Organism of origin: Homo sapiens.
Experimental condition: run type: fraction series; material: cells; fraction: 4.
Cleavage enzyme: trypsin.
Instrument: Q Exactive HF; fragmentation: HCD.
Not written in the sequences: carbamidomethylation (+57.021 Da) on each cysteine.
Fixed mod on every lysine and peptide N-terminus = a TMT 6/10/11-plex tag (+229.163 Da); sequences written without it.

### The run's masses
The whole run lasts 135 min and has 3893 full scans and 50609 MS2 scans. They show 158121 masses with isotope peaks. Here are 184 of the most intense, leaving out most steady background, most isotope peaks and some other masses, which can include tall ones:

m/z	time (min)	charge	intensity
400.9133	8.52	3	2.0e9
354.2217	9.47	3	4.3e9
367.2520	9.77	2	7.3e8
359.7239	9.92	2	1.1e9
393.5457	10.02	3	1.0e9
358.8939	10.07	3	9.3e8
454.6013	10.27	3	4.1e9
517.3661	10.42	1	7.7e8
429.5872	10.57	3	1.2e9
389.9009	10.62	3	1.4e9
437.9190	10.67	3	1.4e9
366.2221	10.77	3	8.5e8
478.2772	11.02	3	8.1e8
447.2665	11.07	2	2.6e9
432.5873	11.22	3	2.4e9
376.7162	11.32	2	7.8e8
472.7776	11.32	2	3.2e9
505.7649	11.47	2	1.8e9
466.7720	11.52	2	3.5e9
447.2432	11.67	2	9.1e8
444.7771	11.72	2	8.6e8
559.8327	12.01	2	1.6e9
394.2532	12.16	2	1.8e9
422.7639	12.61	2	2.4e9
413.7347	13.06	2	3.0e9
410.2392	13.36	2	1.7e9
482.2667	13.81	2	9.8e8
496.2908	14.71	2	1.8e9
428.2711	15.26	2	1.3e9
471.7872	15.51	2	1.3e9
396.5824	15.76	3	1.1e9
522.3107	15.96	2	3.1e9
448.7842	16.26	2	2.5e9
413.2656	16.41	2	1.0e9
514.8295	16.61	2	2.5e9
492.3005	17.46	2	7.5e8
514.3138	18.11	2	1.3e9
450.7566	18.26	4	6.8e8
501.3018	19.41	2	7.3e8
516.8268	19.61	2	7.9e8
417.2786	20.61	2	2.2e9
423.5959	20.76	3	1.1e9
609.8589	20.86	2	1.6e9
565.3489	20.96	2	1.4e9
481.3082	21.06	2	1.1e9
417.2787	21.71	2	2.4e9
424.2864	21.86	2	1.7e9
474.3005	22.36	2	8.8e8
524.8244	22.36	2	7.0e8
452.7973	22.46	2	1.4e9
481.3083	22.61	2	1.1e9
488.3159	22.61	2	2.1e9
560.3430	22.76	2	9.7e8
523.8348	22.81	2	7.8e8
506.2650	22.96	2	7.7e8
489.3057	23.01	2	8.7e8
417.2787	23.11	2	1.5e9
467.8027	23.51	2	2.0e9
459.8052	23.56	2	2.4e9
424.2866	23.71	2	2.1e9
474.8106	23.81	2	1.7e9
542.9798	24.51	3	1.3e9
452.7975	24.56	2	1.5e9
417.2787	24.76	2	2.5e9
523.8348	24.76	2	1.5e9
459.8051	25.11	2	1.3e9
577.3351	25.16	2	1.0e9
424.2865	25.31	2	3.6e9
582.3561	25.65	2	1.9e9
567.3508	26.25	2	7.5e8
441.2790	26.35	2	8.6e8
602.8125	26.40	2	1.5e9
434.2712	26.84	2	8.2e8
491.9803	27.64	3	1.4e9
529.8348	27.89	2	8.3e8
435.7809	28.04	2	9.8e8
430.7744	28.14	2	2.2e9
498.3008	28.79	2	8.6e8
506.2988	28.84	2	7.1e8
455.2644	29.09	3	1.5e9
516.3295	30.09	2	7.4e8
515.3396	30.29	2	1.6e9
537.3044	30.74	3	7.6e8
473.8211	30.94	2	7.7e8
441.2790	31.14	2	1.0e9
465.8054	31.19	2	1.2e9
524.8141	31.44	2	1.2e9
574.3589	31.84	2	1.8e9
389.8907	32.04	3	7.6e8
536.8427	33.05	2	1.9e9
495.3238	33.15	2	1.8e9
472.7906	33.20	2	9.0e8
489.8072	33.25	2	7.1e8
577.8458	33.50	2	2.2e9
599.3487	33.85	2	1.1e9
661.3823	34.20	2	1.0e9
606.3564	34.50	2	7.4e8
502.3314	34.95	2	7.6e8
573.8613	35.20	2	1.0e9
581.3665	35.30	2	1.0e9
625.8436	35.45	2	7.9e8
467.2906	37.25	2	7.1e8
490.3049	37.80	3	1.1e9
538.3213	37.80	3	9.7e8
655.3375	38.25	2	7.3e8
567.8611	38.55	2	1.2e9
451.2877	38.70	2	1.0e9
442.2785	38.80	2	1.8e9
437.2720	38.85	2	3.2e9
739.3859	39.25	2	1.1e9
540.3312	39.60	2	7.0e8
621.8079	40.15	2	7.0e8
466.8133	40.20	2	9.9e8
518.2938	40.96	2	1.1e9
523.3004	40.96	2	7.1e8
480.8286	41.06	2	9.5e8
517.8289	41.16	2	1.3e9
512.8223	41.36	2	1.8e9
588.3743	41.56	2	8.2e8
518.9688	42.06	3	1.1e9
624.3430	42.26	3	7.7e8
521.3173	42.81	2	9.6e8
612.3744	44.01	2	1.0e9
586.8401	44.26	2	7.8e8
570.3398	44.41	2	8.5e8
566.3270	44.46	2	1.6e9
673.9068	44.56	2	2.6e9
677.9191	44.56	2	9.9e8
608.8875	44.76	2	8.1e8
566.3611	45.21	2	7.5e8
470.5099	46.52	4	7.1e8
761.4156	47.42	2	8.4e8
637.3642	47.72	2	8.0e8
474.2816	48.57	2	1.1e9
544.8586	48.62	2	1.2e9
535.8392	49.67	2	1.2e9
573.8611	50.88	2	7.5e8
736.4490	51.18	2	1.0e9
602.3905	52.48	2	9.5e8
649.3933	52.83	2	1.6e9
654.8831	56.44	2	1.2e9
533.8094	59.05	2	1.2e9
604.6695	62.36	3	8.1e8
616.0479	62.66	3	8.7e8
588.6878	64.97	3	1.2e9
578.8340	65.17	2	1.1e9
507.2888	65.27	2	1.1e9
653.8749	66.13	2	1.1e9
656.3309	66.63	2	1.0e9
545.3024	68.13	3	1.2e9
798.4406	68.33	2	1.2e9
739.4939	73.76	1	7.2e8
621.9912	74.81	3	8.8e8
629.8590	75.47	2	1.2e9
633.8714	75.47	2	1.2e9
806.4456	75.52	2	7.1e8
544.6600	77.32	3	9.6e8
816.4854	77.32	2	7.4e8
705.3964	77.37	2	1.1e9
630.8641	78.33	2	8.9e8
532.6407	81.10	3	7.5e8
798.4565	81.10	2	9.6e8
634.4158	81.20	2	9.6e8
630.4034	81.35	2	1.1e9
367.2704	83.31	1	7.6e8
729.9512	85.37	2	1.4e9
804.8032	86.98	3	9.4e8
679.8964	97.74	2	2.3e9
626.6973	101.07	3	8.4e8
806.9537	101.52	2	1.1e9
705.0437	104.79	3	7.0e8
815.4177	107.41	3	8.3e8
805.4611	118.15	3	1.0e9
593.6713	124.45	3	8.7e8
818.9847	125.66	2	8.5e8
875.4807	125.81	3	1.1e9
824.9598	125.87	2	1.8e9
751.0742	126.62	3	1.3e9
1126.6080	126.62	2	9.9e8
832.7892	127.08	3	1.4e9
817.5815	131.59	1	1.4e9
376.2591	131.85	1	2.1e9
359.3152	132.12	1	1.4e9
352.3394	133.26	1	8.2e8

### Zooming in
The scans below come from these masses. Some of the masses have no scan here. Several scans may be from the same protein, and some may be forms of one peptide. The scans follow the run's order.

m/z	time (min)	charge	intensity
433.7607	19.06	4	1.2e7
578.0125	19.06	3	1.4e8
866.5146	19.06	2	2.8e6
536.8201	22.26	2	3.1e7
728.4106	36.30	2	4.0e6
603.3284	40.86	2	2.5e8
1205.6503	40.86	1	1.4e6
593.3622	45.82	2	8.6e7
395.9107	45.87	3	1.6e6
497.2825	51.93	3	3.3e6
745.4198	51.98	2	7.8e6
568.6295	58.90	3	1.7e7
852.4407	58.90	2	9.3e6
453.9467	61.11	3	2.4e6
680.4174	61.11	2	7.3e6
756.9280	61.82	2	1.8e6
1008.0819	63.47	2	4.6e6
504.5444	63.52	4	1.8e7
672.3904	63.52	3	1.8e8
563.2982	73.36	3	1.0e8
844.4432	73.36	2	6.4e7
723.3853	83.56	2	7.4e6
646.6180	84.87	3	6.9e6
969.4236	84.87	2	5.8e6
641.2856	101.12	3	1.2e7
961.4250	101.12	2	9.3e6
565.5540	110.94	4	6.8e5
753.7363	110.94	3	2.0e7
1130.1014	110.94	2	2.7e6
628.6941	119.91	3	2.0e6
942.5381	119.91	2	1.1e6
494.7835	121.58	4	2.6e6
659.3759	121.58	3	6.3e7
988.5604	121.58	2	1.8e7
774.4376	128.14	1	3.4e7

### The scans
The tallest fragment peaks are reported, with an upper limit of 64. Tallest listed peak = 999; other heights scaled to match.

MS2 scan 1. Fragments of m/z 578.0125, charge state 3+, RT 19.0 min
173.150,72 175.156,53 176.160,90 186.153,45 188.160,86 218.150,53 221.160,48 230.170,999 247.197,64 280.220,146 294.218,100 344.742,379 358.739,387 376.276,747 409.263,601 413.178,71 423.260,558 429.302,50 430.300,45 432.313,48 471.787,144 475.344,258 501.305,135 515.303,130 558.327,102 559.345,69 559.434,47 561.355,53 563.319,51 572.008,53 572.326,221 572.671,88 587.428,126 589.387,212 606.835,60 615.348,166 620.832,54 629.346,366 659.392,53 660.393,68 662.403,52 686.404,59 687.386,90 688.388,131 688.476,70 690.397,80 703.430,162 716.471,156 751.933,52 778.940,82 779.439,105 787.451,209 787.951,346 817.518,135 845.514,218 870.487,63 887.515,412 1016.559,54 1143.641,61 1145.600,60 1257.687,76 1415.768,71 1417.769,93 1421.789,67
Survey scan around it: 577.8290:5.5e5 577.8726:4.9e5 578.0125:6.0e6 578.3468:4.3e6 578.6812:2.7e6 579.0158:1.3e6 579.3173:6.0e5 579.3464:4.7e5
Rank 1: KEEPSNNVK 0.99
Source protein: Importin subunit beta-1 (KPNB1, Q14974)
Peak annotations: intact tag at 230.170; b1++ at 294.218; b2++ at 358.739; y1+ at 376.276; internal PSNN at 413.178; b3++ at 423.260; b4++ at 471.787; y2+ at 475.344; b5++ at 515.303; a1+ at 559.434; b6-H2O++ at 563.319; p-H2O+++ at 572.008; b6++ at 572.326; b1+ at 587.428; y3+ at 589.387; b7-NH3++ at 620.832; b7++ at 629.346; y4-NH3+ at 686.404; a2+ at 688.476; y4+ at 703.430; b2+ at 716.471; a3+ at 817.518; b3+ at 845.514; y6-NH3+ at 870.487; y6+ at 887.515; y7+ at 1016.559; b6+ at 1143.641; y8+ at 1145.600; b7+ at 1257.687

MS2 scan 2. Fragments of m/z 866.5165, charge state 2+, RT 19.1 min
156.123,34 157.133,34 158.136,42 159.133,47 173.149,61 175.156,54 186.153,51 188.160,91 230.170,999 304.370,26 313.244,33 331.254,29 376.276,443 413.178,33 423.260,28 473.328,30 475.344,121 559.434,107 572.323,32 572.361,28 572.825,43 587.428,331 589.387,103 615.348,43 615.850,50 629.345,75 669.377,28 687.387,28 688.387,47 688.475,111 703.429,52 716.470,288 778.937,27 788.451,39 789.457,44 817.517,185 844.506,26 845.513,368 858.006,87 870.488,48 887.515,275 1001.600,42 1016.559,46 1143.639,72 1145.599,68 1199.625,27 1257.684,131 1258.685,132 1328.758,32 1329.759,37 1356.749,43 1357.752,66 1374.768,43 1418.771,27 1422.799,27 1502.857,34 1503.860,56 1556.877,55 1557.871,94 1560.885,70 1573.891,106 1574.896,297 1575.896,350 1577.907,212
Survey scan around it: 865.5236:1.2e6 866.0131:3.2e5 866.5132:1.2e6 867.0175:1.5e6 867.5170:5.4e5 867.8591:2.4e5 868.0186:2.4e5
Same neutral mass as scan 1, at another charge and at about the same time. Shared peaks include that scan's b7++, y1+, y2+, y3+, y4+, y6+, y7+ and y8+.
Rank 1: KEEPSNNVK 0.99
Source protein: Importin subunit beta-1 (KPNB1, Q14974)
Peak annotations: intact tag at 230.170; y1+ at 376.276; internal PSNN at 413.178; y2+ at 475.344; a1+ at 559.434; b6++ at 572.323; y3-NH3+ at 572.361; b6++ 13C at 572.825; b1+ at 587.428; y3+ at 589.387; b7++ at 629.345; a2+ at 688.475; y4+ at 703.429; b2+ at 716.470; a3+ at 817.517; b3+ at 845.513; p-NH3++ at 858.006; y6-NH3+ at 870.488; y6+ at 887.515; y7+ at 1016.559; b6+ at 1143.639; y8+ at 1145.599; b7+ at 1257.684; b7+ 13C at 1258.685; a8+ at 1328.758; a8+ 13C at 1329.759; b8+ at 1356.749; b8+ 13C at 1357.752

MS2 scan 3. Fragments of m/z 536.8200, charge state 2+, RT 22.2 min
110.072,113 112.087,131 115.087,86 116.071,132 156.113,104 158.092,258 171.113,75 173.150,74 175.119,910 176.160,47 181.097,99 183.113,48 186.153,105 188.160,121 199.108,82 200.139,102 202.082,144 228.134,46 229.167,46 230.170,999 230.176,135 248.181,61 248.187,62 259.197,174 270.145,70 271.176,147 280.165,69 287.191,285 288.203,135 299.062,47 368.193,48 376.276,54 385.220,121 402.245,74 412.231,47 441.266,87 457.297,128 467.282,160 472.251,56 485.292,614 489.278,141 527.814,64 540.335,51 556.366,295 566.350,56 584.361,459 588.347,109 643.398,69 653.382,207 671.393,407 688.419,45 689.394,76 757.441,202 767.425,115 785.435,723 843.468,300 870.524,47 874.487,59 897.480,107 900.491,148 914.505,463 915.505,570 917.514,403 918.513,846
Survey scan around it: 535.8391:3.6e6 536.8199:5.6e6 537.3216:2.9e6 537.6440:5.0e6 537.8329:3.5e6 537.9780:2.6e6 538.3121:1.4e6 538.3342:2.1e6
Rank 1: GPTVSNIR 0.99
Source protein: Ribosome production factor 2 homolog (RPF2, Q9H7B2)
Peak annotations: imm(R-NH3) at 112.087; y1-NH3+ at 158.092; internal PT-CO at 171.113; y1+ at 175.119; internal PT-H2O at 181.097; internal PT at 199.108; internal NI-CO at 200.139; internal SN at 202.082; internal NI at 228.134; intact tag at 230.170; a1+ at 259.197; y2-NH3+ at 271.176; b1+ at 287.191; y2+ at 288.203; y3-NH3+ at 385.220; y3+ at 402.245; a3+ at 457.297; b3-H2O+ at 467.282; y4-NH3+ at 472.251; b3+ at 485.292; y4+ at 489.278; p-H2O++ at 527.814; a4+ at 556.366; b4-H2O+ at 566.350; b4+ at 584.361; y5+ at 588.347; a5+ at 643.398; b5-H2O+ at 653.382; b5+ at 671.393; y6+ at 689.394; a6+ at 757.441; b6-H2O+ at 767.425; b6+ at 785.435

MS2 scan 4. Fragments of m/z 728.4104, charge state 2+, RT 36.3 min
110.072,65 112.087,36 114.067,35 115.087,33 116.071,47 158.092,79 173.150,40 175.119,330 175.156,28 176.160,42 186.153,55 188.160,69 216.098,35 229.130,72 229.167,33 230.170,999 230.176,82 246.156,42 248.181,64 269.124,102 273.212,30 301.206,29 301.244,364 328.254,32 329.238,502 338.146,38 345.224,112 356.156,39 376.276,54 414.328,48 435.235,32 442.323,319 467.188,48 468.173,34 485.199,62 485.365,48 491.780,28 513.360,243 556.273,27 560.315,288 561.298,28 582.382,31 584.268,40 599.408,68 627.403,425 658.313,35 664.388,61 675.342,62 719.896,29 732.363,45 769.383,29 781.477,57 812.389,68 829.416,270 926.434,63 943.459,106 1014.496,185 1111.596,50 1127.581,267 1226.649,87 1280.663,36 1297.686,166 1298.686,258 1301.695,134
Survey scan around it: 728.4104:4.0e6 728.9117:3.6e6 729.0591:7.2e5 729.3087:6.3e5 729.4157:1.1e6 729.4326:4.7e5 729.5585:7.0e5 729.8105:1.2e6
Rank 1: VLANPGNSQ(deam)VAR 0.85 / VLANPGN(deam)SQVAR 0.15
The doubt is over which residue is modified.
Source protein: Importin subunit beta-1 (KPNB1, Q14974)
Peak annotations, assuming the first: imm(R-NH3) at 112.087; y1-NH3+ at 158.092; y1+ at 175.119; y2-NH3+ at 229.130; intact tag at 230.170; y2+ at 246.156; internal NPG at 269.124; a1+ at 301.244; b1+ at 329.238; y3+ at 345.224; internal PGNS at 356.156; a2+ at 414.328; b2+ at 442.323; internal PGNSQ(deam) at 485.199; a3+ at 485.365; b3+ at 513.360; y5+ at 561.298; internal PGNSQ(deam)V at 584.268; a4+ at 599.408; b4+ at 627.403; y6-NH3+ at 658.313; y6+ at 675.342; p-NH3++ at 719.896; y7+ at 732.363; b6+ at 781.477; y8-NH3+ at 812.389; y8+ at 829.416; y9-NH3+ at 926.434; y9+ at 943.459; y10+ at 1014.496; b9+ at 1111.596; y11+ at 1127.581

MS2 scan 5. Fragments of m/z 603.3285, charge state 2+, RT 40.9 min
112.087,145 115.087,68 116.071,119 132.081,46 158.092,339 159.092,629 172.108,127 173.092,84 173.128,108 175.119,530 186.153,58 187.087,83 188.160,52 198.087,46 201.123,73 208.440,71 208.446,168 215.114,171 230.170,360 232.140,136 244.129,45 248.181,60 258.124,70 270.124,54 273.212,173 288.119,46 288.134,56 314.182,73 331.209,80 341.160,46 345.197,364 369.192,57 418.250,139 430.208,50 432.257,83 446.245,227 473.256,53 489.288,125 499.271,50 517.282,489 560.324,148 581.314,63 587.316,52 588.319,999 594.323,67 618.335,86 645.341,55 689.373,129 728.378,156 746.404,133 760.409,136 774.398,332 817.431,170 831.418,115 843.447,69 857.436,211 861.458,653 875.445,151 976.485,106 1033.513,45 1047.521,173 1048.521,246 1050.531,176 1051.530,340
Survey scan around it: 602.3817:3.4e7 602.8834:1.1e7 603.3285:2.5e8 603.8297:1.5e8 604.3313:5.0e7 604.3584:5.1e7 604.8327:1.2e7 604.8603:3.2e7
Rank 1: DTAAWTVGR 0.99
Source protein: Importin subunit beta-1 (KPNB1, Q14974)
Peak annotations: imm(R-NH3) at 112.087; y1-NH3+ at 158.092; imm(W) at 159.092; internal TA at 173.092; internal TV-CO at 173.128; y1+ at 175.119; internal TV at 201.123; y2-NH3+ at 215.114; intact tag at 230.170; y2+ at 232.140; internal TAA at 244.129; internal AW at 258.124; internal WT-H2O at 270.124; internal WT at 288.134; y3-NH3+ at 314.182; y3+ at 331.209; b1+ at 345.197; a2+ at 418.250; internal TAAW at 430.208; y4+ at 432.257; b2+ at 446.245; a3+ at 489.288; b3-H2O+ at 499.271; b3+ at 517.282; a4+ at 560.324; b4+ at 588.319; p-H2O++ at 594.323; y5+ at 618.335; y6+ at 689.373; a5+ at 746.404; y7+ at 760.409; b5+ at 774.398; y8-H2O+ at 843.447; b6-H2O+ at 857.436; y8+ at 861.458; b6+ at 875.445

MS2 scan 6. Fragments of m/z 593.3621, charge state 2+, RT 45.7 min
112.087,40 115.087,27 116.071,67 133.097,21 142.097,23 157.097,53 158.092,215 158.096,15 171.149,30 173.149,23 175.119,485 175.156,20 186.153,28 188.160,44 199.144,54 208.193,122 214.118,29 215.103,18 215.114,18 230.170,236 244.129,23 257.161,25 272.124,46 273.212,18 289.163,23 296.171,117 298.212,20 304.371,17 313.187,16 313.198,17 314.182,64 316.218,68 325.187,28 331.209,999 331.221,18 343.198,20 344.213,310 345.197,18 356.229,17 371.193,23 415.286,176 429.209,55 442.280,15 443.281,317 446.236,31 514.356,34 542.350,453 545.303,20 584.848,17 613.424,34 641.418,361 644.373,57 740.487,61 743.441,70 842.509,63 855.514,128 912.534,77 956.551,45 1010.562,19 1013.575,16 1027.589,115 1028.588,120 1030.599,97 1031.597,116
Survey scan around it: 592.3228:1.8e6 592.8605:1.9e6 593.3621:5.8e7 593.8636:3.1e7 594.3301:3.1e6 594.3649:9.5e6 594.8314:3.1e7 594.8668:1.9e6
Rank 1: NVVVVDGVR 0.99
Source protein: Trifunctional enzyme subunit beta, mitochondrial (HADHB, P55084)
Peak annotations: imm(R-NH3) at 112.087; internal GV at 157.097; y1-NH3+ at 158.092; internal VV-CO at 171.149; y1+ at 175.119; internal VV at 199.144; internal VD at 215.103; intact tag at 230.170; y2-NH3+ at 257.161; internal VDG at 272.124; internal VVV at 298.212; y3-H2O+ at 313.198; y3-NH3+ at 314.182; a1+ at 316.218; y3+ at 331.209; b1+ at 344.213; internal VVDG at 371.193; a2+ at 415.286; y4-NH3+ at 429.209; b2+ at 443.281; y4+ at 446.236; a3+ at 514.356; b3+ at 542.350; y5+ at 545.303; p-NH3++ at 584.848; a4+ at 613.424; b4+ at 641.418; y6+ at 644.373; b5+ at 740.487; y7+ at 743.441; y8+ at 842.509; b6+ at 855.514; b7+ at 912.534

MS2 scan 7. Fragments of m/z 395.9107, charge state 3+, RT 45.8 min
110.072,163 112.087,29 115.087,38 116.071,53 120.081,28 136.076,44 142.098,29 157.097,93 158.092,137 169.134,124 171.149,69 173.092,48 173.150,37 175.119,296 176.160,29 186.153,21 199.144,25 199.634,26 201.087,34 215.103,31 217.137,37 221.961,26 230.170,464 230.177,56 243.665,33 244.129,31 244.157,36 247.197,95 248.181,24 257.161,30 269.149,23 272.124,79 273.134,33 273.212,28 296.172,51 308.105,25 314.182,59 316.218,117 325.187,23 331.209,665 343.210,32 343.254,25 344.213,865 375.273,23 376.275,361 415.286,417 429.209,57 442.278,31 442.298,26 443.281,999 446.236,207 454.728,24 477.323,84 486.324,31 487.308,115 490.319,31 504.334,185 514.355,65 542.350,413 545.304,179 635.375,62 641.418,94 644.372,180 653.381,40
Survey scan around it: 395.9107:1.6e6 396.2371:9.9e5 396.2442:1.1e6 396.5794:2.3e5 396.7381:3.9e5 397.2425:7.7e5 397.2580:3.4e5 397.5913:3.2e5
Same neutral mass as scan 6, at another charge and at about the same time. Shared peaks include scan 6's b2+, b3+, b4+, y1+, y3+, y4+, y5+ and y6+.
Rank 1: NVVVVDGVR 0.99
Source protein: Trifunctional enzyme subunit beta, mitochondrial (HADHB, P55084)
Peak annotations: imm(R-NH3) at 112.087; internal GV at 157.097; y1-NH3+ at 158.092; internal VV-CO at 171.149; y1+ at 175.119; internal VV at 199.144; internal VD at 215.103; intact tag at 230.170; y2-NH3+ at 257.161; internal VDG at 272.124; y3-NH3+ at 314.182; a1+ at 316.218; y3+ at 331.209; b1+ at 344.213; a2+ at 415.286; y4-NH3+ at 429.209; b2+ at 443.281; y4+ at 446.236; a3+ at 514.355; b3+ at 542.350; y5+ at 545.304; b4+ at 641.418; y6+ at 644.372

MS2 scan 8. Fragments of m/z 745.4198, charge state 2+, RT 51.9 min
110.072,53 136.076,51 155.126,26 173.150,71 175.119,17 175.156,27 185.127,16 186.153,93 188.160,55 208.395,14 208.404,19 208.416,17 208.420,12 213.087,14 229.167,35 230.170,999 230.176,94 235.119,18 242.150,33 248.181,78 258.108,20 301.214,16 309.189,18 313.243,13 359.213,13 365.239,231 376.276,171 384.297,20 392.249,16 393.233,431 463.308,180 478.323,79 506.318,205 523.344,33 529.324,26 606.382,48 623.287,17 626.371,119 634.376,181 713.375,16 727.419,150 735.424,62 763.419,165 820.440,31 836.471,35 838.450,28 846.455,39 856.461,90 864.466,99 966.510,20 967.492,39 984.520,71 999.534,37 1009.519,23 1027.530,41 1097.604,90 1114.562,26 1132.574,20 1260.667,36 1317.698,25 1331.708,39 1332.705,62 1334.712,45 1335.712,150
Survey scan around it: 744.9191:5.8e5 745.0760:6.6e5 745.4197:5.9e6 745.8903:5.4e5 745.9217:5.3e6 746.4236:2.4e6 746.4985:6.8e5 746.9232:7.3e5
Rank 1: YLQETYSK 0.99
Source protein: Ubiquitin-conjugating enzyme E2 C (UBE2C, O00762)
Peak annotations: imm(Y) at 136.076; intact tag at 230.170; internal LQ at 242.150; internal QE at 258.108; a1+ at 365.239; y1+ at 376.276; b1+ at 393.233; y2+ at 463.308; a2+ at 478.323; b2+ at 506.318; a3+ at 606.382; y3+ at 626.371; b3+ at 634.376; y4+ at 727.419; a4+ at 735.424; b4+ at 763.419; a5+ at 836.471; y5-H2O+ at 838.450; b5-H2O+ at 846.455; y5+ at 856.461; b5+ at 864.466; y6-H2O+ at 966.510; y6-NH3+ at 967.492; y6+ at 984.520; a6+ at 999.534; b6-H2O+ at 1009.519; b6+ at 1027.530; y7+ at 1097.604; b7+ at 1114.562

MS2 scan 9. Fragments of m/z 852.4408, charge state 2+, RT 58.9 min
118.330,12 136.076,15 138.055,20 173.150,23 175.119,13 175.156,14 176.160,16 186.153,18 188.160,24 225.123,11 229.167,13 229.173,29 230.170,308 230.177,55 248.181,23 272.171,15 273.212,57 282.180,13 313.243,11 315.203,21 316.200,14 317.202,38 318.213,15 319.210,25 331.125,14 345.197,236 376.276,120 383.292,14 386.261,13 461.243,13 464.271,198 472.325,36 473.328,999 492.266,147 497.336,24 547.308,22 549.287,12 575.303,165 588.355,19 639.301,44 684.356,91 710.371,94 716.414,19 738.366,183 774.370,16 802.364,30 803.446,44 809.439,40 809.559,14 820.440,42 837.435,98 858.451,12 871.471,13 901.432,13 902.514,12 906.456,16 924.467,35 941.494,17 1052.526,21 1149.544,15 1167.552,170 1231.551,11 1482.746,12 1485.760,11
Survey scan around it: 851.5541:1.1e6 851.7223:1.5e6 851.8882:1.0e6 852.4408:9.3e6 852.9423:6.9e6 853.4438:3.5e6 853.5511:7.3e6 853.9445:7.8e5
Rank 1: DFM(ox)YVSQDPK 0.99
Source protein: Trifunctional enzyme subunit beta, mitochondrial (HADHB, P55084)
Peak annotations: imm(Y) at 136.076; intact tag at 230.170; a1+ at 317.202; internal SQD at 331.125; b1+ at 345.197; y1+ at 376.276; a2+ at 464.271; y2+ at 473.328; b2+ at 492.266; b3-CH4SO+ at 575.303; y3+ at 588.355; b3+ at 639.301; y4+ at 716.414; b4-CH4SO+ at 738.366; a4+ at 774.370; b4+ at 802.364; y5+ at 803.446; p-CH4SO++ at 820.440; b5-CH4SO+ at 837.435; b5+ at 901.432; y6+ at 902.514; b6-CH4SO+ at 924.467; b7-CH4SO+ at 1052.526; b8-CH4SO+ at 1167.552; b8+ at 1231.551

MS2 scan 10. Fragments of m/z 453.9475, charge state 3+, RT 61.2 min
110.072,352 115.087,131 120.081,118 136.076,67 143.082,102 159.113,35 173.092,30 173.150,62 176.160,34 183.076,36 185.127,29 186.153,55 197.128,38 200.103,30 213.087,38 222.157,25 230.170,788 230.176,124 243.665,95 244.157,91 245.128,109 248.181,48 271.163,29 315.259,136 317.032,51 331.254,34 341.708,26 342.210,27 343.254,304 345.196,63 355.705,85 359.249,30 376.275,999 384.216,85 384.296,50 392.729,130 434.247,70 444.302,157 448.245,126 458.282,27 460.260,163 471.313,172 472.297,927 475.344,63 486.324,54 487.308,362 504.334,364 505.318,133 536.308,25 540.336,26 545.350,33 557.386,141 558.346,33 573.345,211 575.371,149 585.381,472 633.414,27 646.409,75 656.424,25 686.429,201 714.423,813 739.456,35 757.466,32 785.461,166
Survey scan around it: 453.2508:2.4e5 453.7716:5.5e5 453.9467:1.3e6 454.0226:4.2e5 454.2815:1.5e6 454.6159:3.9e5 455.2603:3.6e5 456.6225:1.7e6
Rank 1: LELEAAQK 0.99
Source protein: Importin subunit beta-1 (KPNB1, Q14974)
Peak annotations: internal AA-CO at 115.087; internal AA at 143.082; internal AQ at 200.103; intact tag at 230.170; y2-NH3++ at 244.157; a1+ at 315.259; b1+ at 343.254; y1-NH3+ at 359.249; y1+ at 376.275; a2+ at 444.302; b2+ at 472.297; y2-H2O+ at 486.324; y2-NH3+ at 487.308; y2+ at 504.334; a3+ at 557.386; y3-NH3+ at 558.346; y3+ at 575.371; b3+ at 585.381; y4+ at 646.409; a4+ at 686.429; b4+ at 714.423; a5+ at 757.466; b5+ at 785.461

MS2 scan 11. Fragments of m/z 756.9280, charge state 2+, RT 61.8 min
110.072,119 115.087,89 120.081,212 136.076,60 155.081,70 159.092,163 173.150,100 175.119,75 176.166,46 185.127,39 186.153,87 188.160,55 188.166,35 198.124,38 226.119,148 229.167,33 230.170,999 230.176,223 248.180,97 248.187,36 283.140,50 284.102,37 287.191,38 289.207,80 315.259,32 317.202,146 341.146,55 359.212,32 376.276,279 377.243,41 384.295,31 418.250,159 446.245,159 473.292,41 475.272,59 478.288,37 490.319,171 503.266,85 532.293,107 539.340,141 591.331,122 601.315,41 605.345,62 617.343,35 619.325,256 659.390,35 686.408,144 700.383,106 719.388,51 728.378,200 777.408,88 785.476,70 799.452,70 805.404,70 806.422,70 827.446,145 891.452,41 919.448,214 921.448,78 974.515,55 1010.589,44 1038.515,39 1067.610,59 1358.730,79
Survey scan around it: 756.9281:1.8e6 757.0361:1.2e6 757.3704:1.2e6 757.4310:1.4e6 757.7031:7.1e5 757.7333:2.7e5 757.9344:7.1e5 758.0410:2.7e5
Rank 1: SEGPQVFYK 0.99
Source protein: Mitochondrial thiamine pyrophosphate carrier (SLC25A19, Q9HC21)
Peak annotations: imm(F) at 120.081; imm(Y) at 136.076; intact tag at 230.170; internal GPQ at 283.140; a1+ at 289.207; b1+ at 317.202; y1+ at 376.276; a2+ at 418.250; b2+ at 446.245; a3+ at 475.272; b3+ at 503.266; y2+ at 539.340; y3+ at 686.408; a5+ at 700.383; b5+ at 728.378; y4+ at 785.476; a6+ at 799.452; b6+ at 827.446; b7+ at 974.515; y6+ at 1010.589; y7+ at 1067.610

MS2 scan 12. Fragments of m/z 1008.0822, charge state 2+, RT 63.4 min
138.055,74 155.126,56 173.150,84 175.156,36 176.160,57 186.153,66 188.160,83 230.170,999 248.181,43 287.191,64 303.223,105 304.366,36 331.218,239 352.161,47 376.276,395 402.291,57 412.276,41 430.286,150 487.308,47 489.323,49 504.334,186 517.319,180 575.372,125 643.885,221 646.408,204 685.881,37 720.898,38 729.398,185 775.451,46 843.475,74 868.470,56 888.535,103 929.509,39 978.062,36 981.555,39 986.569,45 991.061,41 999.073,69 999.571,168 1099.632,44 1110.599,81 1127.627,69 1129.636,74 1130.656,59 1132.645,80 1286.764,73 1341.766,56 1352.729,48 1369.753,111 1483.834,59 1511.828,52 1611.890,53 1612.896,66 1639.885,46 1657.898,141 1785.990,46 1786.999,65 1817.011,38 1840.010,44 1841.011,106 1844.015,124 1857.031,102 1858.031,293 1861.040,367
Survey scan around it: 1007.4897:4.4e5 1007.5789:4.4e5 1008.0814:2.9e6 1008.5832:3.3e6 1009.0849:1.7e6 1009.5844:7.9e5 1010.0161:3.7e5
Relative to scan 10, the neutral mass is about 655.33 Da heavier. The peaks in common include scan 10's y1+, y2+, y3+ and y4+. Moved by the same mass: scan 10's b2+ to 1127.627 (b8+ here), b4+ to 1369.753 (b10+ here).
Rank 1: TVSPDRLELEAAQK 0.99
Source protein: Importin subunit beta-1 (KPNB1, Q14974)
Peak annotations: intact tag at 230.170; a1+ at 303.223; b1+ at 331.218; y1+ at 376.276; a2+ at 402.291; b2-H2O+ at 412.276; b2+ at 430.286; y2-NH3+ at 487.308; a3+ at 489.323; y2+ at 504.334; b3+ at 517.319; y3+ at 575.372; y9++ at 643.885; y4+ at 646.408; b11++ at 720.898; b5+ at 729.398; y5+ at 775.451; b6-NH3+ at 868.470; y6+ at 888.535; b7-NH3+ at 981.555; p-H2O++ at 999.073; p-NH3++ at 999.571; a8+ at 1099.632; b8-NH3+ at 1110.599; b8+ at 1127.627; y8+ at 1130.656; y9+ at 1286.764; b10-NH3+ at 1352.729; b10+ at 1369.753; a12+ at 1483.834; b12+ at 1511.828; a13+ at 1611.890; a13+ 13C at 1612.896; b13+ at 1639.885

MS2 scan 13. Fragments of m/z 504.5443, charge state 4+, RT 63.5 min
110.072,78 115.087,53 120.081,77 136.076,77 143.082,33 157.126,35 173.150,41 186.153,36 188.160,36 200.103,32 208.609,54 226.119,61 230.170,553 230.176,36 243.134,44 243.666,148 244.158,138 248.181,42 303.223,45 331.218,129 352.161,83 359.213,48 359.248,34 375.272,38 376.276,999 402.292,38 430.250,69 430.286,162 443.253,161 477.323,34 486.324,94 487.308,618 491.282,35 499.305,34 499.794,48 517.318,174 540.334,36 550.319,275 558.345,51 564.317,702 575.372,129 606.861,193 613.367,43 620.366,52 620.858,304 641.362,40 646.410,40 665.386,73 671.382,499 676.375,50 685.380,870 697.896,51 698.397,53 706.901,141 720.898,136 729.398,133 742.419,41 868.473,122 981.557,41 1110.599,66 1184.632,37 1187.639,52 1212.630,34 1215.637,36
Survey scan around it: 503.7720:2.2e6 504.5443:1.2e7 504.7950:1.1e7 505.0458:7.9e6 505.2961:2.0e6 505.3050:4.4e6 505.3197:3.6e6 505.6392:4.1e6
The same neutral mass as scan 12, in a different charge state and at about the same time. Recurring here: scan 12's b1+, b2+, b3+, b5+, b11++, y1+, y3+ and y4+.
Rank 1: TVSPDRLELEAAQK 0.99
Source protein: Importin subunit beta-1 (KPNB1, Q14974)
Peak annotations: internal AA-CO at 115.087; internal AA at 143.082; internal AQ at 200.103; intact tag at 230.170; internal LE at 243.134; y2-NH3++ at 244.158; a1+ at 303.223; b1+ at 331.218; y1-NH3+ at 359.248; y1+ at 376.276; a2+ at 402.292; b2+ at 430.286; b6++ at 443.253; y2-H2O+ at 486.324; y2-NH3+ at 487.308; b7-NH3++ at 491.282; b3-H2O+ at 499.305; b7++ at 499.794; b3+ at 517.318; y3-NH3+ at 558.345; b8++ at 564.317; y3+ at 575.372; b9++ at 620.858; y4+ at 646.410; b10-H2O++ at 676.375; b10++ at 685.380; b11++ at 720.898; b5+ at 729.398; b6-NH3+ at 868.473; b7-NH3+ at 981.557; b8-NH3+ at 1110.599

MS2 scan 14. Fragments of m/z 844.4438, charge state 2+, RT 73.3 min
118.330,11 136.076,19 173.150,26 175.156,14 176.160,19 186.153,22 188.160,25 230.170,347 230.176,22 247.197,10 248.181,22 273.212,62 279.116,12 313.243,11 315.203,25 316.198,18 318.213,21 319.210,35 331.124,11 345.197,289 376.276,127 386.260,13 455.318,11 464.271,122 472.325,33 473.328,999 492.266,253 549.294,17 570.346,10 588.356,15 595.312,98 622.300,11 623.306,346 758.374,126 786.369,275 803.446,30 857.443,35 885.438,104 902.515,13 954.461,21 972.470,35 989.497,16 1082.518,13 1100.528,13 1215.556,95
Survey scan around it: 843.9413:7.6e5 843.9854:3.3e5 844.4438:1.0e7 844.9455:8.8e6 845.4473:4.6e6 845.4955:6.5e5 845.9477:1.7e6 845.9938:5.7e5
Compared with scan 9, this peptide measures about 15.99 Da lighter. The peaks in common include that scan's b1+, b2+, y1+, y2+, y3+, y5+ and y6+. Shifted by that mass: that scan's b3+ to 623.306, b4+ to 786.369, b5+ to 885.438, b8+ to 1215.556.
Rank 1: DFMYVSQDPK 0.99
Source protein: Trifunctional enzyme subunit beta, mitochondrial (HADHB, P55084)
Peak annotations: imm(Y) at 136.076; intact tag at 230.170; internal FM at 279.116; internal SQD at 331.124; b1+ at 345.197; y1+ at 376.276; y2-H2O+ at 455.318; a2+ at 464.271; y2+ at 473.328; b2+ at 492.266; y3-H2O+ at 570.346; y3+ at 588.356; a3+ at 595.312; b3+ at 623.306; a4+ at 758.374; b4+ at 786.369; y5+ at 803.446; a5+ at 857.443; b5+ at 885.438; y6+ at 902.515; b6-H2O+ at 954.461; b6+ at 972.470; b7-H2O+ at 1082.518; b7+ at 1100.528; b8+ at 1215.556

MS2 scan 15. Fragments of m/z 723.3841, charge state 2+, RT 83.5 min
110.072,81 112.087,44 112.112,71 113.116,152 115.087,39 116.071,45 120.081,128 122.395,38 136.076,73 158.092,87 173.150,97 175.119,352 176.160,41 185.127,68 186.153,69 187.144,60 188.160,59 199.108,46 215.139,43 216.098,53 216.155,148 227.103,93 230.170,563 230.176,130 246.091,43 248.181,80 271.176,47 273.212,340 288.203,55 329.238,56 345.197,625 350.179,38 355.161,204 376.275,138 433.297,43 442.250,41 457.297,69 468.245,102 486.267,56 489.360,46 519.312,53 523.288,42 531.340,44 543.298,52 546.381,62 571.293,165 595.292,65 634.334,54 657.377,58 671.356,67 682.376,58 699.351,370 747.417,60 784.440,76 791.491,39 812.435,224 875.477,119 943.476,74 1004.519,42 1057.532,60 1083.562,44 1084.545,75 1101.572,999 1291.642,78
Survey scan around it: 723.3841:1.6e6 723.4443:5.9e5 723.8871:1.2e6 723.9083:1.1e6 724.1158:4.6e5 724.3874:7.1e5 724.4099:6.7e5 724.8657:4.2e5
Rank 1: DPEQLMNTLR 0.99
Source protein: DNA-directed RNA polymerase II subunit RPB2 (POLR2B, P30876)
Peak annotations: imm(R-NH3) at 112.087; y1-NH3+ at 158.092; y1+ at 175.119; internal TL-CO at 187.144; internal PE-CO at 199.108; internal TL at 215.139; internal NT at 216.098; internal PE at 227.103; intact tag at 230.170; internal MN at 246.091; y2-NH3+ at 271.176; y2+ at 288.203; b1+ at 345.197; internal PEQ at 355.161; b2+ at 442.250; internal PEQL at 468.245; y4-NH3+ at 486.267; a3+ at 543.298; b3+ at 571.293; y5+ at 634.334; a4+ at 671.356; b4+ at 699.351; y6+ at 747.417; a5+ at 784.440; b5+ at 812.435; y7+ at 875.477; b6+ at 943.476; y8+ at 1004.519; y9-H2O+ at 1083.562; y9-NH3+ at 1084.545; y9+ at 1101.572

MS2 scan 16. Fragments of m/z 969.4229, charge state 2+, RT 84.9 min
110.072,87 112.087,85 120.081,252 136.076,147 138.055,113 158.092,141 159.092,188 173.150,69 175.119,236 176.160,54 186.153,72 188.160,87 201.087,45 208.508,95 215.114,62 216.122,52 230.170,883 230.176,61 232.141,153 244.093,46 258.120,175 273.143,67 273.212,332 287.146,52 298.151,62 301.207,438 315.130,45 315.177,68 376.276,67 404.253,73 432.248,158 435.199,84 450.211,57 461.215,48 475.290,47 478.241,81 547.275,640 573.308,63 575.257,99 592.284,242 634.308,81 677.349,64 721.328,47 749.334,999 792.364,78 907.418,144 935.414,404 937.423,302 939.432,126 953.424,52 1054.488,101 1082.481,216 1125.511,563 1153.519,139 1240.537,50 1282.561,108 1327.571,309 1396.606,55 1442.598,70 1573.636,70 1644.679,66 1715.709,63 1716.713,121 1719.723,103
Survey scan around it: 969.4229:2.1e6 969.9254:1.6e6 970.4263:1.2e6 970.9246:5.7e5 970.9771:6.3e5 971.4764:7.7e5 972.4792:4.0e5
Rank 1: AMDSDWFAENYM(ox)GR 0.99
Source protein: Trifunctional enzyme subunit beta, mitochondrial (HADHB, P55084)
Peak annotations: imm(R-NH3) at 112.087; imm(F) at 120.081; imm(Y) at 136.076; y1-NH3+ at 158.092; imm(W) at 159.092; y1+ at 175.119; internal AE at 201.087; y2-NH3+ at 215.114; intact tag at 230.170; y2+ at 232.141; internal EN at 244.093; a1+ at 273.212; b1+ at 301.207; internal AEN at 315.130; y3-CH4SO+ at 315.177; a2+ at 404.253; b2+ at 432.248; y4-CH4SO+ at 478.241; b3+ at 547.275; y5-CH4SO+ at 592.284; b4+ at 634.308; y6-CH4SO+ at 721.328; b5+ at 749.334; y7-CH4SO+ at 792.364; a6+ at 907.418; b6+ at 935.414; p-CH4SO++ at 937.423; y8-CH4SO+ at 939.432; a7+ at 1054.488; b7+ at 1082.481; y9-CH4SO+ at 1125.511; b8+ at 1153.519; y10-CH4SO+ at 1240.537; b9+ at 1282.561; y11-CH4SO+ at 1327.571; b10+ at 1396.606; y12-CH4SO+ at 1442.598; y13-CH4SO+ at 1573.636

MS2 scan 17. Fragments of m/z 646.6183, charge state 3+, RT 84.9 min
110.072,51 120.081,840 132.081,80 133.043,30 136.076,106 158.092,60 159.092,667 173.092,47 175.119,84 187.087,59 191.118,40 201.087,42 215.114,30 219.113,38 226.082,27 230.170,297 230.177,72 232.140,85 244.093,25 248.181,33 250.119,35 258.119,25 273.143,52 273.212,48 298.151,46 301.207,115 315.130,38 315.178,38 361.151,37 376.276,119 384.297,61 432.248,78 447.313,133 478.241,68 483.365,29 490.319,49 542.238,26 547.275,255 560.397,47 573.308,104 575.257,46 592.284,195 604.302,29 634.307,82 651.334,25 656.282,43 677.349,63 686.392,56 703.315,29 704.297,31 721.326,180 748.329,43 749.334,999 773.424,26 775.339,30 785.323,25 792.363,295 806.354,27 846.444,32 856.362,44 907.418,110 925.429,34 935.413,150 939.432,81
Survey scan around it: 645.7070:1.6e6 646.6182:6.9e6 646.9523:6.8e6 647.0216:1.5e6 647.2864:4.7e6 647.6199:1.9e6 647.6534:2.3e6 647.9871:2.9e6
Same neutral mass as scan 16, at another charge and at about the same time. Recurring here: that scan's b1+, b2+, b3+, b4+, b5+, b6+, y1+ and y2+.
Rank 1: AMDSDWFAENYM(ox)GR 0.99
Source protein: Trifunctional enzyme subunit beta, mitochondrial (HADHB, P55084)
Peak annotations: imm(F) at 120.081; imm(Y) at 136.076; y1-NH3+ at 158.092; imm(W) at 159.092; internal AE-CO at 173.092; y1+ at 175.119; internal FA-CO at 191.118; internal AE at 201.087; y2-NH3+ at 215.114; internal FA at 219.113; internal EN-H2O at 226.082; intact tag at 230.170; y2+ at 232.140; internal EN at 244.093; a1+ at 273.212; b1+ at 301.207; internal AEN at 315.130; y3-CH4SO+ at 315.178; b2+ at 432.248; y4-CH4SO+ at 478.241; y4+ at 542.238; b3+ at 547.275; y5-CH4SO+ at 592.284; b4+ at 634.307; y5+ at 656.282; y6-CH4SO+ at 721.326; b5+ at 749.334; y6+ at 785.323; y7-CH4SO+ at 792.363; y7+ at 856.362; a6+ at 907.418; b6+ at 935.413; y8-CH4SO+ at 939.432

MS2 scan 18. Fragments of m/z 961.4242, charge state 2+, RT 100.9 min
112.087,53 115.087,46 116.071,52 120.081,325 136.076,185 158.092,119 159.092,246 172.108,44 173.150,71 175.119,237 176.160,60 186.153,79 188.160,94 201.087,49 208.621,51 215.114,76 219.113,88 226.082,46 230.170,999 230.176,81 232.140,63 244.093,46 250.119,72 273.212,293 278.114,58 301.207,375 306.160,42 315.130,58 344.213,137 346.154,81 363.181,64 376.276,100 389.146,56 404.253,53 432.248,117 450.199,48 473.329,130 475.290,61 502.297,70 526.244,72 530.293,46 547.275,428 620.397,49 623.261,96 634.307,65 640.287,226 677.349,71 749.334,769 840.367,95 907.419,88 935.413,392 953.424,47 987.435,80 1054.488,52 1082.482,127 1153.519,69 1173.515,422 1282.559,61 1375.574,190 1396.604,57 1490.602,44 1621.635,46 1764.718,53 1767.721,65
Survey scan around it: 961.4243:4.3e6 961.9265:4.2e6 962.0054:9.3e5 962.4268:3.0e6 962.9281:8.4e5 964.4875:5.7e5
Against scan 16, this peptide measures about 16.00 Da lighter. Shared peaks include that scan's b5+, b6+, b7+, b8+, b9+, b10+, y1+ and y2+.
Rank 1: AMDSDWFAENYMGR 0.99
Source protein: Trifunctional enzyme subunit beta, mitochondrial (HADHB, P55084)
Peak annotations: imm(R-NH3) at 112.087; imm(F) at 120.081; imm(Y) at 136.076; y1-NH3+ at 158.092; imm(W) at 159.092; y1+ at 175.119; internal AE at 201.087; y2-NH3+ at 215.114; internal FA at 219.113; internal EN-H2O at 226.082; intact tag at 230.170; y2+ at 232.140; internal EN at 244.093; internal NY-CO at 250.119; a1+ at 273.212; internal NY at 278.114; b1+ at 301.207; internal AEN at 315.130; y3-NH3+ at 346.154; y3+ at 363.181; internal SDW at 389.146; a2+ at 404.253; b2+ at 432.248; y4+ at 526.244; b3+ at 547.275; y5-NH3+ at 623.261; b4+ at 634.307; y5+ at 640.287; b5+ at 749.334; y7+ at 840.367; a6+ at 907.419; b6+ at 935.413; y8+ at 987.435; a7+ at 1054.488; b7+ at 1082.482; b8+ at 1153.519; y9+ at 1173.515; b9+ at 1282.559; y11+ at 1375.574; b10+ at 1396.604; y12+ at 1490.602; y13+ at 1621.635

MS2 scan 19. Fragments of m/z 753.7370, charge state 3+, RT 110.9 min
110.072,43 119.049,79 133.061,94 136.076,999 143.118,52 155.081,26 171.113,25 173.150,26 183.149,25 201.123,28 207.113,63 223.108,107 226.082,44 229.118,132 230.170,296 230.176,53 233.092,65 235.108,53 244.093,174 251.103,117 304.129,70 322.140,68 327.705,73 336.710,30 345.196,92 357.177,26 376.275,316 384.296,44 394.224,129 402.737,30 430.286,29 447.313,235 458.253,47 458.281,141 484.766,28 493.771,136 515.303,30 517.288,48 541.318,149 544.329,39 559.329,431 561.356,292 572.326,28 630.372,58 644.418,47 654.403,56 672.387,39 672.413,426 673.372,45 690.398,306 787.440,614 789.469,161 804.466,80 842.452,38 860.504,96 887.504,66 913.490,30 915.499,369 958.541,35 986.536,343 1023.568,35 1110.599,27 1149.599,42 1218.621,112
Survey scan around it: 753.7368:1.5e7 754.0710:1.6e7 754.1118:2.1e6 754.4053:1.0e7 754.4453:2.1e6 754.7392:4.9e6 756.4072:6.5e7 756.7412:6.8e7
Rank 1: DLTLDQAYSYAVENAK 0.99
Source protein: Tryptophan--tRNA ligase, cytoplasmic (WARS1, P23381)
Peak annotations: imm(Y) at 136.076; internal AV-CO at 143.118; internal AV at 171.113; internal LD-CO at 201.123; internal AY-CO at 207.113; internal YS-CO at 223.108; internal LD at 229.118; intact tag at 230.170; internal YS-H2O at 233.092; internal AY at 235.108; internal DQ at 244.093; internal YS at 251.103; internal AYS-H2O at 304.129; internal AYS at 322.140; b1+ at 345.196; internal LDQ at 357.177; y1+ at 376.275; a2+ at 430.286; y2+ at 447.313; b2+ at 458.281; b3-H2O+ at 541.318; y3-NH3+ at 544.329; b3+ at 559.329; y3+ at 561.356; a4+ at 644.418; b4-H2O+ at 654.403; y4-H2O+ at 672.387; b4+ at 672.413; y4-NH3+ at 673.372; y4+ at 690.398; b5+ at 787.440; y5+ at 789.469; y6+ at 860.504; a6+ at 887.504; b6+ at 915.499; a7+ at 958.541; b7+ at 986.536; y7+ at 1023.568; y8+ at 1110.599; b8+ at 1149.599; b9-H2O+ at 1218.621

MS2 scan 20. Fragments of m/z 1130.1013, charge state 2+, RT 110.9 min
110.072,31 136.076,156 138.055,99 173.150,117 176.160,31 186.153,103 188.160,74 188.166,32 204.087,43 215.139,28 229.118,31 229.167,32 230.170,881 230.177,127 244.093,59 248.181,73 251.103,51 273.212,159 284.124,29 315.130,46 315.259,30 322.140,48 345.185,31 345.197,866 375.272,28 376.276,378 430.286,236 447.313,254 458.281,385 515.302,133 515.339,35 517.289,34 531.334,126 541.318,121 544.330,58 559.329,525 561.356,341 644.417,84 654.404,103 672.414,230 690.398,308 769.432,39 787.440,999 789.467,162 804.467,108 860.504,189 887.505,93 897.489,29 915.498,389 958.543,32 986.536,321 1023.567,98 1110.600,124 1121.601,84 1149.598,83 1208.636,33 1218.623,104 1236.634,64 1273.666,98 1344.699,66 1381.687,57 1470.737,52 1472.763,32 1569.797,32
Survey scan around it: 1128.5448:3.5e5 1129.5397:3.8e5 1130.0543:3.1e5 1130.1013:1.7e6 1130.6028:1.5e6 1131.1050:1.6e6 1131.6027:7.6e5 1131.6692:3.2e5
Same neutral mass as scan 19, at another charge and at about the same time. The peaks in common include that scan's y1+, y2+, y3+, y4+, y5+, y6+, y7+ and y8+.
Rank 1: DLTLDQAYSYAVENAK 0.99
Source protein: Tryptophan--tRNA ligase, cytoplasmic (WARS1, P23381)
Peak annotations: imm(Y) at 136.076; internal LT at 215.139; internal LD at 229.118; intact tag at 230.170; internal DQ at 244.093; internal YS at 251.103; internal DQA at 315.130; internal AYS at 322.140; b1+ at 345.197; y1+ at 376.276; a2+ at 430.286; y2+ at 447.313; b2+ at 458.281; a3+ at 531.334; b3-H2O+ at 541.318; y3-NH3+ at 544.330; b3+ at 559.329; y3+ at 561.356; a4+ at 644.417; b4-H2O+ at 654.404; b4+ at 672.414; y4+ at 690.398; b5-H2O+ at 769.432; b5+ at 787.440; y5+ at 789.467; y6+ at 860.504; a6+ at 887.505; b6-H2O+ at 897.489; b6+ at 915.498; a7+ at 958.543; b7+ at 986.536; y7+ at 1023.567; y8+ at 1110.600; a8+ at 1121.601; b8+ at 1149.598; a9+ at 1208.636; b9-H2O+ at 1218.623; b9+ at 1236.634; y9+ at 1273.666; y10+ at 1344.699; b10-H2O+ at 1381.687; b11+ at 1470.737; y11+ at 1472.763; b12+ at 1569.797

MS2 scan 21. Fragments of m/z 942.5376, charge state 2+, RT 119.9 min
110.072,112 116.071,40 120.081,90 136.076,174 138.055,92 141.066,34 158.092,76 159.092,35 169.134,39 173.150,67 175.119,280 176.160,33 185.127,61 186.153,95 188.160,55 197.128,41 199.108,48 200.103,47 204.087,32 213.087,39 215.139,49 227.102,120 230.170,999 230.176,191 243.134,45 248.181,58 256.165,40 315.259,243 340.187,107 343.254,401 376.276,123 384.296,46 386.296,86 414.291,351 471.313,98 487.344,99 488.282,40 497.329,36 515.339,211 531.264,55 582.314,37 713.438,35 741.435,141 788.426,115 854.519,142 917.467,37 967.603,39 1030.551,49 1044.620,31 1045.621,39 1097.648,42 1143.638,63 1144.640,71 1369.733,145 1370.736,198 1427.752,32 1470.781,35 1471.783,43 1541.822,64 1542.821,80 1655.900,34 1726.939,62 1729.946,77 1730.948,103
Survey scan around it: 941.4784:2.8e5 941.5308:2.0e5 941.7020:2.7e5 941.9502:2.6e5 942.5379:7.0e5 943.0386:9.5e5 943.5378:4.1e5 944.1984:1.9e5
Rank 1: LATPELLETAQALER 0.99
Source protein: eEF1A lysine and N-terminal methyltransferase (METTL13, Q8N6R0)
Peak annotations: y1-NH3+ at 158.092; y1+ at 175.119; internal AL at 185.127; internal TP at 199.108; internal AQ at 200.103; internal EL-CO at 215.139; internal PE at 227.102; intact tag at 230.170; internal EL at 243.134; a1+ at 315.259; internal PEL at 340.187; b1+ at 343.254; a2+ at 386.296; b2+ at 414.291; a3+ at 487.344; y4+ at 488.282; b3-H2O+ at 497.329; b3+ at 515.339; internal PELLE at 582.314; a5+ at 713.438; b5+ at 741.435; y7+ at 788.426; b6+ at 854.519; y8+ at 917.467; b7+ at 967.603; y9+ at 1030.551; y10+ at 1143.638; y10+ 13C at 1144.640; y12+ at 1369.733; y12+ 13C at 1370.736; y13+ at 1470.781; y13+ 13C at 1471.783; y14+ at 1541.822; y14+ 13C at 1542.821

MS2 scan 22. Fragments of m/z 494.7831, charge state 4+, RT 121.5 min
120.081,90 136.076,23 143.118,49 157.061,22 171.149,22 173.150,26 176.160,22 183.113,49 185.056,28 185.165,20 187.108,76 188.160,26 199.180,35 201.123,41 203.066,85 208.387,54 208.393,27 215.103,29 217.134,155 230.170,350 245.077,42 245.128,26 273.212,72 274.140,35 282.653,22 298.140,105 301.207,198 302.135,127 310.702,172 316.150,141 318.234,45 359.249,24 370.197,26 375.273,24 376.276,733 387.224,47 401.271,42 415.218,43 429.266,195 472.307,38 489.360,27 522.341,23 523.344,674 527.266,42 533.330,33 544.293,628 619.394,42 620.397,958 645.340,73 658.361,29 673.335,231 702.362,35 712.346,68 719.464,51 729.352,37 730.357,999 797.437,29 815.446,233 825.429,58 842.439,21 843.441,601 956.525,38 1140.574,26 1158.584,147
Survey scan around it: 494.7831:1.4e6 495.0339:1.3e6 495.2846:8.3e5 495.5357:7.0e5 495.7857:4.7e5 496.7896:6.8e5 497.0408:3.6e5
Rank 1: AQDEGLLSDVVPFK 0.99
Source protein: Trifunctional enzyme subunit beta, mitochondrial (HADHB, P55084)
Peak annotations: imm(F) at 120.081; internal LS-H2O at 183.113; internal SD-H2O at 185.056; internal DV-CO at 187.108; internal LS at 201.123; internal SD at 203.066; internal DV at 215.103; internal PF-CO at 217.134; intact tag at 230.170; internal DE at 245.077; internal PF at 245.128; a1+ at 273.212; internal LSD-H2O at 298.140; b1+ at 301.207; internal SDV at 302.135; y3++ at 310.702; internal LSD at 316.150; y1-NH3+ at 359.249; y1+ at 376.276; a2+ at 401.271; internal LSDV at 415.218; b2+ at 429.266; y2+ at 523.344; b3-NH3+ at 527.266; b3+ at 544.293; y3+ at 620.397; a4+ at 645.340; b4+ at 673.335; a5+ at 702.362; b5-H2O+ at 712.346; y4+ at 719.464; b5+ at 730.357; a6+ at 815.446; b6-H2O+ at 825.429; b6+ at 843.441; b7+ at 956.525; b9-H2O+ at 1140.574; b9+ at 1158.584

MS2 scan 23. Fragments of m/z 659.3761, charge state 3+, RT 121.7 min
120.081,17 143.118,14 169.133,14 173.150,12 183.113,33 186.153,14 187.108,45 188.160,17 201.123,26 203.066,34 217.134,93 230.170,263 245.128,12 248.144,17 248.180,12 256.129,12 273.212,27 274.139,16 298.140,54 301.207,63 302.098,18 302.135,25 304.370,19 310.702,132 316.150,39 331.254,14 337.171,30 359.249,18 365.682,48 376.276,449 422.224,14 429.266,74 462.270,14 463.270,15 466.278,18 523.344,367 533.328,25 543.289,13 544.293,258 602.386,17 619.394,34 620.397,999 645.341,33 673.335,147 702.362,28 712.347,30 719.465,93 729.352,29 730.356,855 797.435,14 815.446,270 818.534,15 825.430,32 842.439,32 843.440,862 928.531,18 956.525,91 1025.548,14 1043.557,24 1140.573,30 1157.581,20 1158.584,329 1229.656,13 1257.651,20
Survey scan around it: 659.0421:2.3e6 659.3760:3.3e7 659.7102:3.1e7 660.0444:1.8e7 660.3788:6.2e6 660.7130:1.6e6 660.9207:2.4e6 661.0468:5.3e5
Same neutral mass as scan 22, at another charge and at about the same time. The peaks in common include scan 22's b6+, b7+, b9+, y1+, y2+, y3+, y3++ and y4+.
Rank 1: AQDEGLLSDVVPFK 0.99
Source protein: Trifunctional enzyme subunit beta, mitochondrial (HADHB, P55084)
Peak annotations: imm(F) at 120.081; internal LS-H2O at 183.113; internal LS at 201.123; internal SD at 203.066; internal PF-CO at 217.134; intact tag at 230.170; internal PF at 245.128; a1+ at 273.212; internal LSD-H2O at 298.140; b1+ at 301.207; internal DEG at 302.098; internal SDV at 302.135; y3++ at 310.702; internal LSD at 316.150; y1-NH3+ at 359.249; y1+ at 376.276; b2+ at 429.266; y2+ at 523.344; b3+ at 544.293; y3-H2O+ at 602.386; y3+ at 620.397; a4+ at 645.341; b4+ at 673.335; a5+ at 702.362; b5-H2O+ at 712.347; y4+ at 719.465; b5+ at 730.356; a6+ at 815.446; y5+ at 818.534; b6-H2O+ at 825.430; b6+ at 843.440; a7+ at 928.531; b7+ at 956.525; b8-H2O+ at 1025.548; b8+ at 1043.557; b9-H2O+ at 1140.573; b9+ at 1158.584; a10+ at 1229.656; b10+ at 1257.651

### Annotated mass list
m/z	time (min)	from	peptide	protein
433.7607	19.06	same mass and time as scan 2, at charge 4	KEEPSNNVK	KPNB1
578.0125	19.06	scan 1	KEEPSNNVK	KPNB1
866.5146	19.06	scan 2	KEEPSNNVK	KPNB1
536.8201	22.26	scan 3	GPTVSNIR	RPF2
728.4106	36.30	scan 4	VLANPGNSQ(deam)VAR (site uncertain)	KPNB1
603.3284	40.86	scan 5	DTAAWTVGR	KPNB1
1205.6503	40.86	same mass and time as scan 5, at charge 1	DTAAWTVGR	KPNB1
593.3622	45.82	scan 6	NVVVVDGVR	HADHB
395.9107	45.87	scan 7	NVVVVDGVR	HADHB
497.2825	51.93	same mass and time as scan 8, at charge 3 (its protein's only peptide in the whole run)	YLQETYSK	UBE2C (rests on one peptide)
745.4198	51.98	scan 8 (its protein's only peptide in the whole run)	YLQETYSK	UBE2C (rests on one peptide)
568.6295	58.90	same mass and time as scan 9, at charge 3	DFM(ox)YVSQDPK	HADHB
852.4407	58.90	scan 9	DFM(ox)YVSQDPK	HADHB
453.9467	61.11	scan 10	LELEAAQK	KPNB1
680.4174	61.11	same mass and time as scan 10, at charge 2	LELEAAQK	KPNB1
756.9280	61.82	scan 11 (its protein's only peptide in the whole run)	SEGPQVFYK	SLC25A19 (rests on one peptide)
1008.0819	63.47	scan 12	TVSPDRLELEAAQK	KPNB1
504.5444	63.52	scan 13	TVSPDRLELEAAQK	KPNB1
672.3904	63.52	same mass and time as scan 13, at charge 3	TVSPDRLELEAAQK	KPNB1
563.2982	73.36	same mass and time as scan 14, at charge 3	DFMYVSQDPK	HADHB
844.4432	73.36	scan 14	DFMYVSQDPK	HADHB
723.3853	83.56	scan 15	DPEQLMNTLR	POLR2B
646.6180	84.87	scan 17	AMDSDWFAENYM(ox)GR	HADHB
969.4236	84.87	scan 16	AMDSDWFAENYM(ox)GR	HADHB
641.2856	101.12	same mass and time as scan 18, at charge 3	AMDSDWFAENYMGR	HADHB
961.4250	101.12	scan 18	AMDSDWFAENYMGR	HADHB
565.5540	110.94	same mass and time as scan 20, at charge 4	DLTLDQAYSYAVENAK	WARS1
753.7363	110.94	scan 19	DLTLDQAYSYAVENAK	WARS1
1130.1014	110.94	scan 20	DLTLDQAYSYAVENAK	WARS1
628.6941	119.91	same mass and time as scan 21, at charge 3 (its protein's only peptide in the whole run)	LATPELLETAQALER	METTL13 (rests on one peptide)
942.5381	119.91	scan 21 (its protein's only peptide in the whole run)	LATPELLETAQALER	METTL13 (rests on one peptide)
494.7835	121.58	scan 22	AQDEGLLSDVVPFK	HADHB
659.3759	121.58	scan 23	AQDEGLLSDVVPFK	HADHB
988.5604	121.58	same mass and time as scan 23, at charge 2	AQDEGLLSDVVPFK	HADHB
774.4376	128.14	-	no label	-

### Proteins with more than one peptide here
- Scans 1, 2, 4, 5, 10, 12 and 13: 5 peptides of Importin subunit beta-1 (KPNB1, Q14974). These scans cover residues 10-23, 43-54, 183-191 and 426-434 of its 876 residues.
- Scans 6, 7, 9, 14, 16, 17, 18, 22 and 23: 4 peptides of Trifunctional enzyme subunit beta, mitochondrial (HADHB, P55084). These scans cover residues 53-61, 255-268, 339-348 and 392-405 of its 474 residues.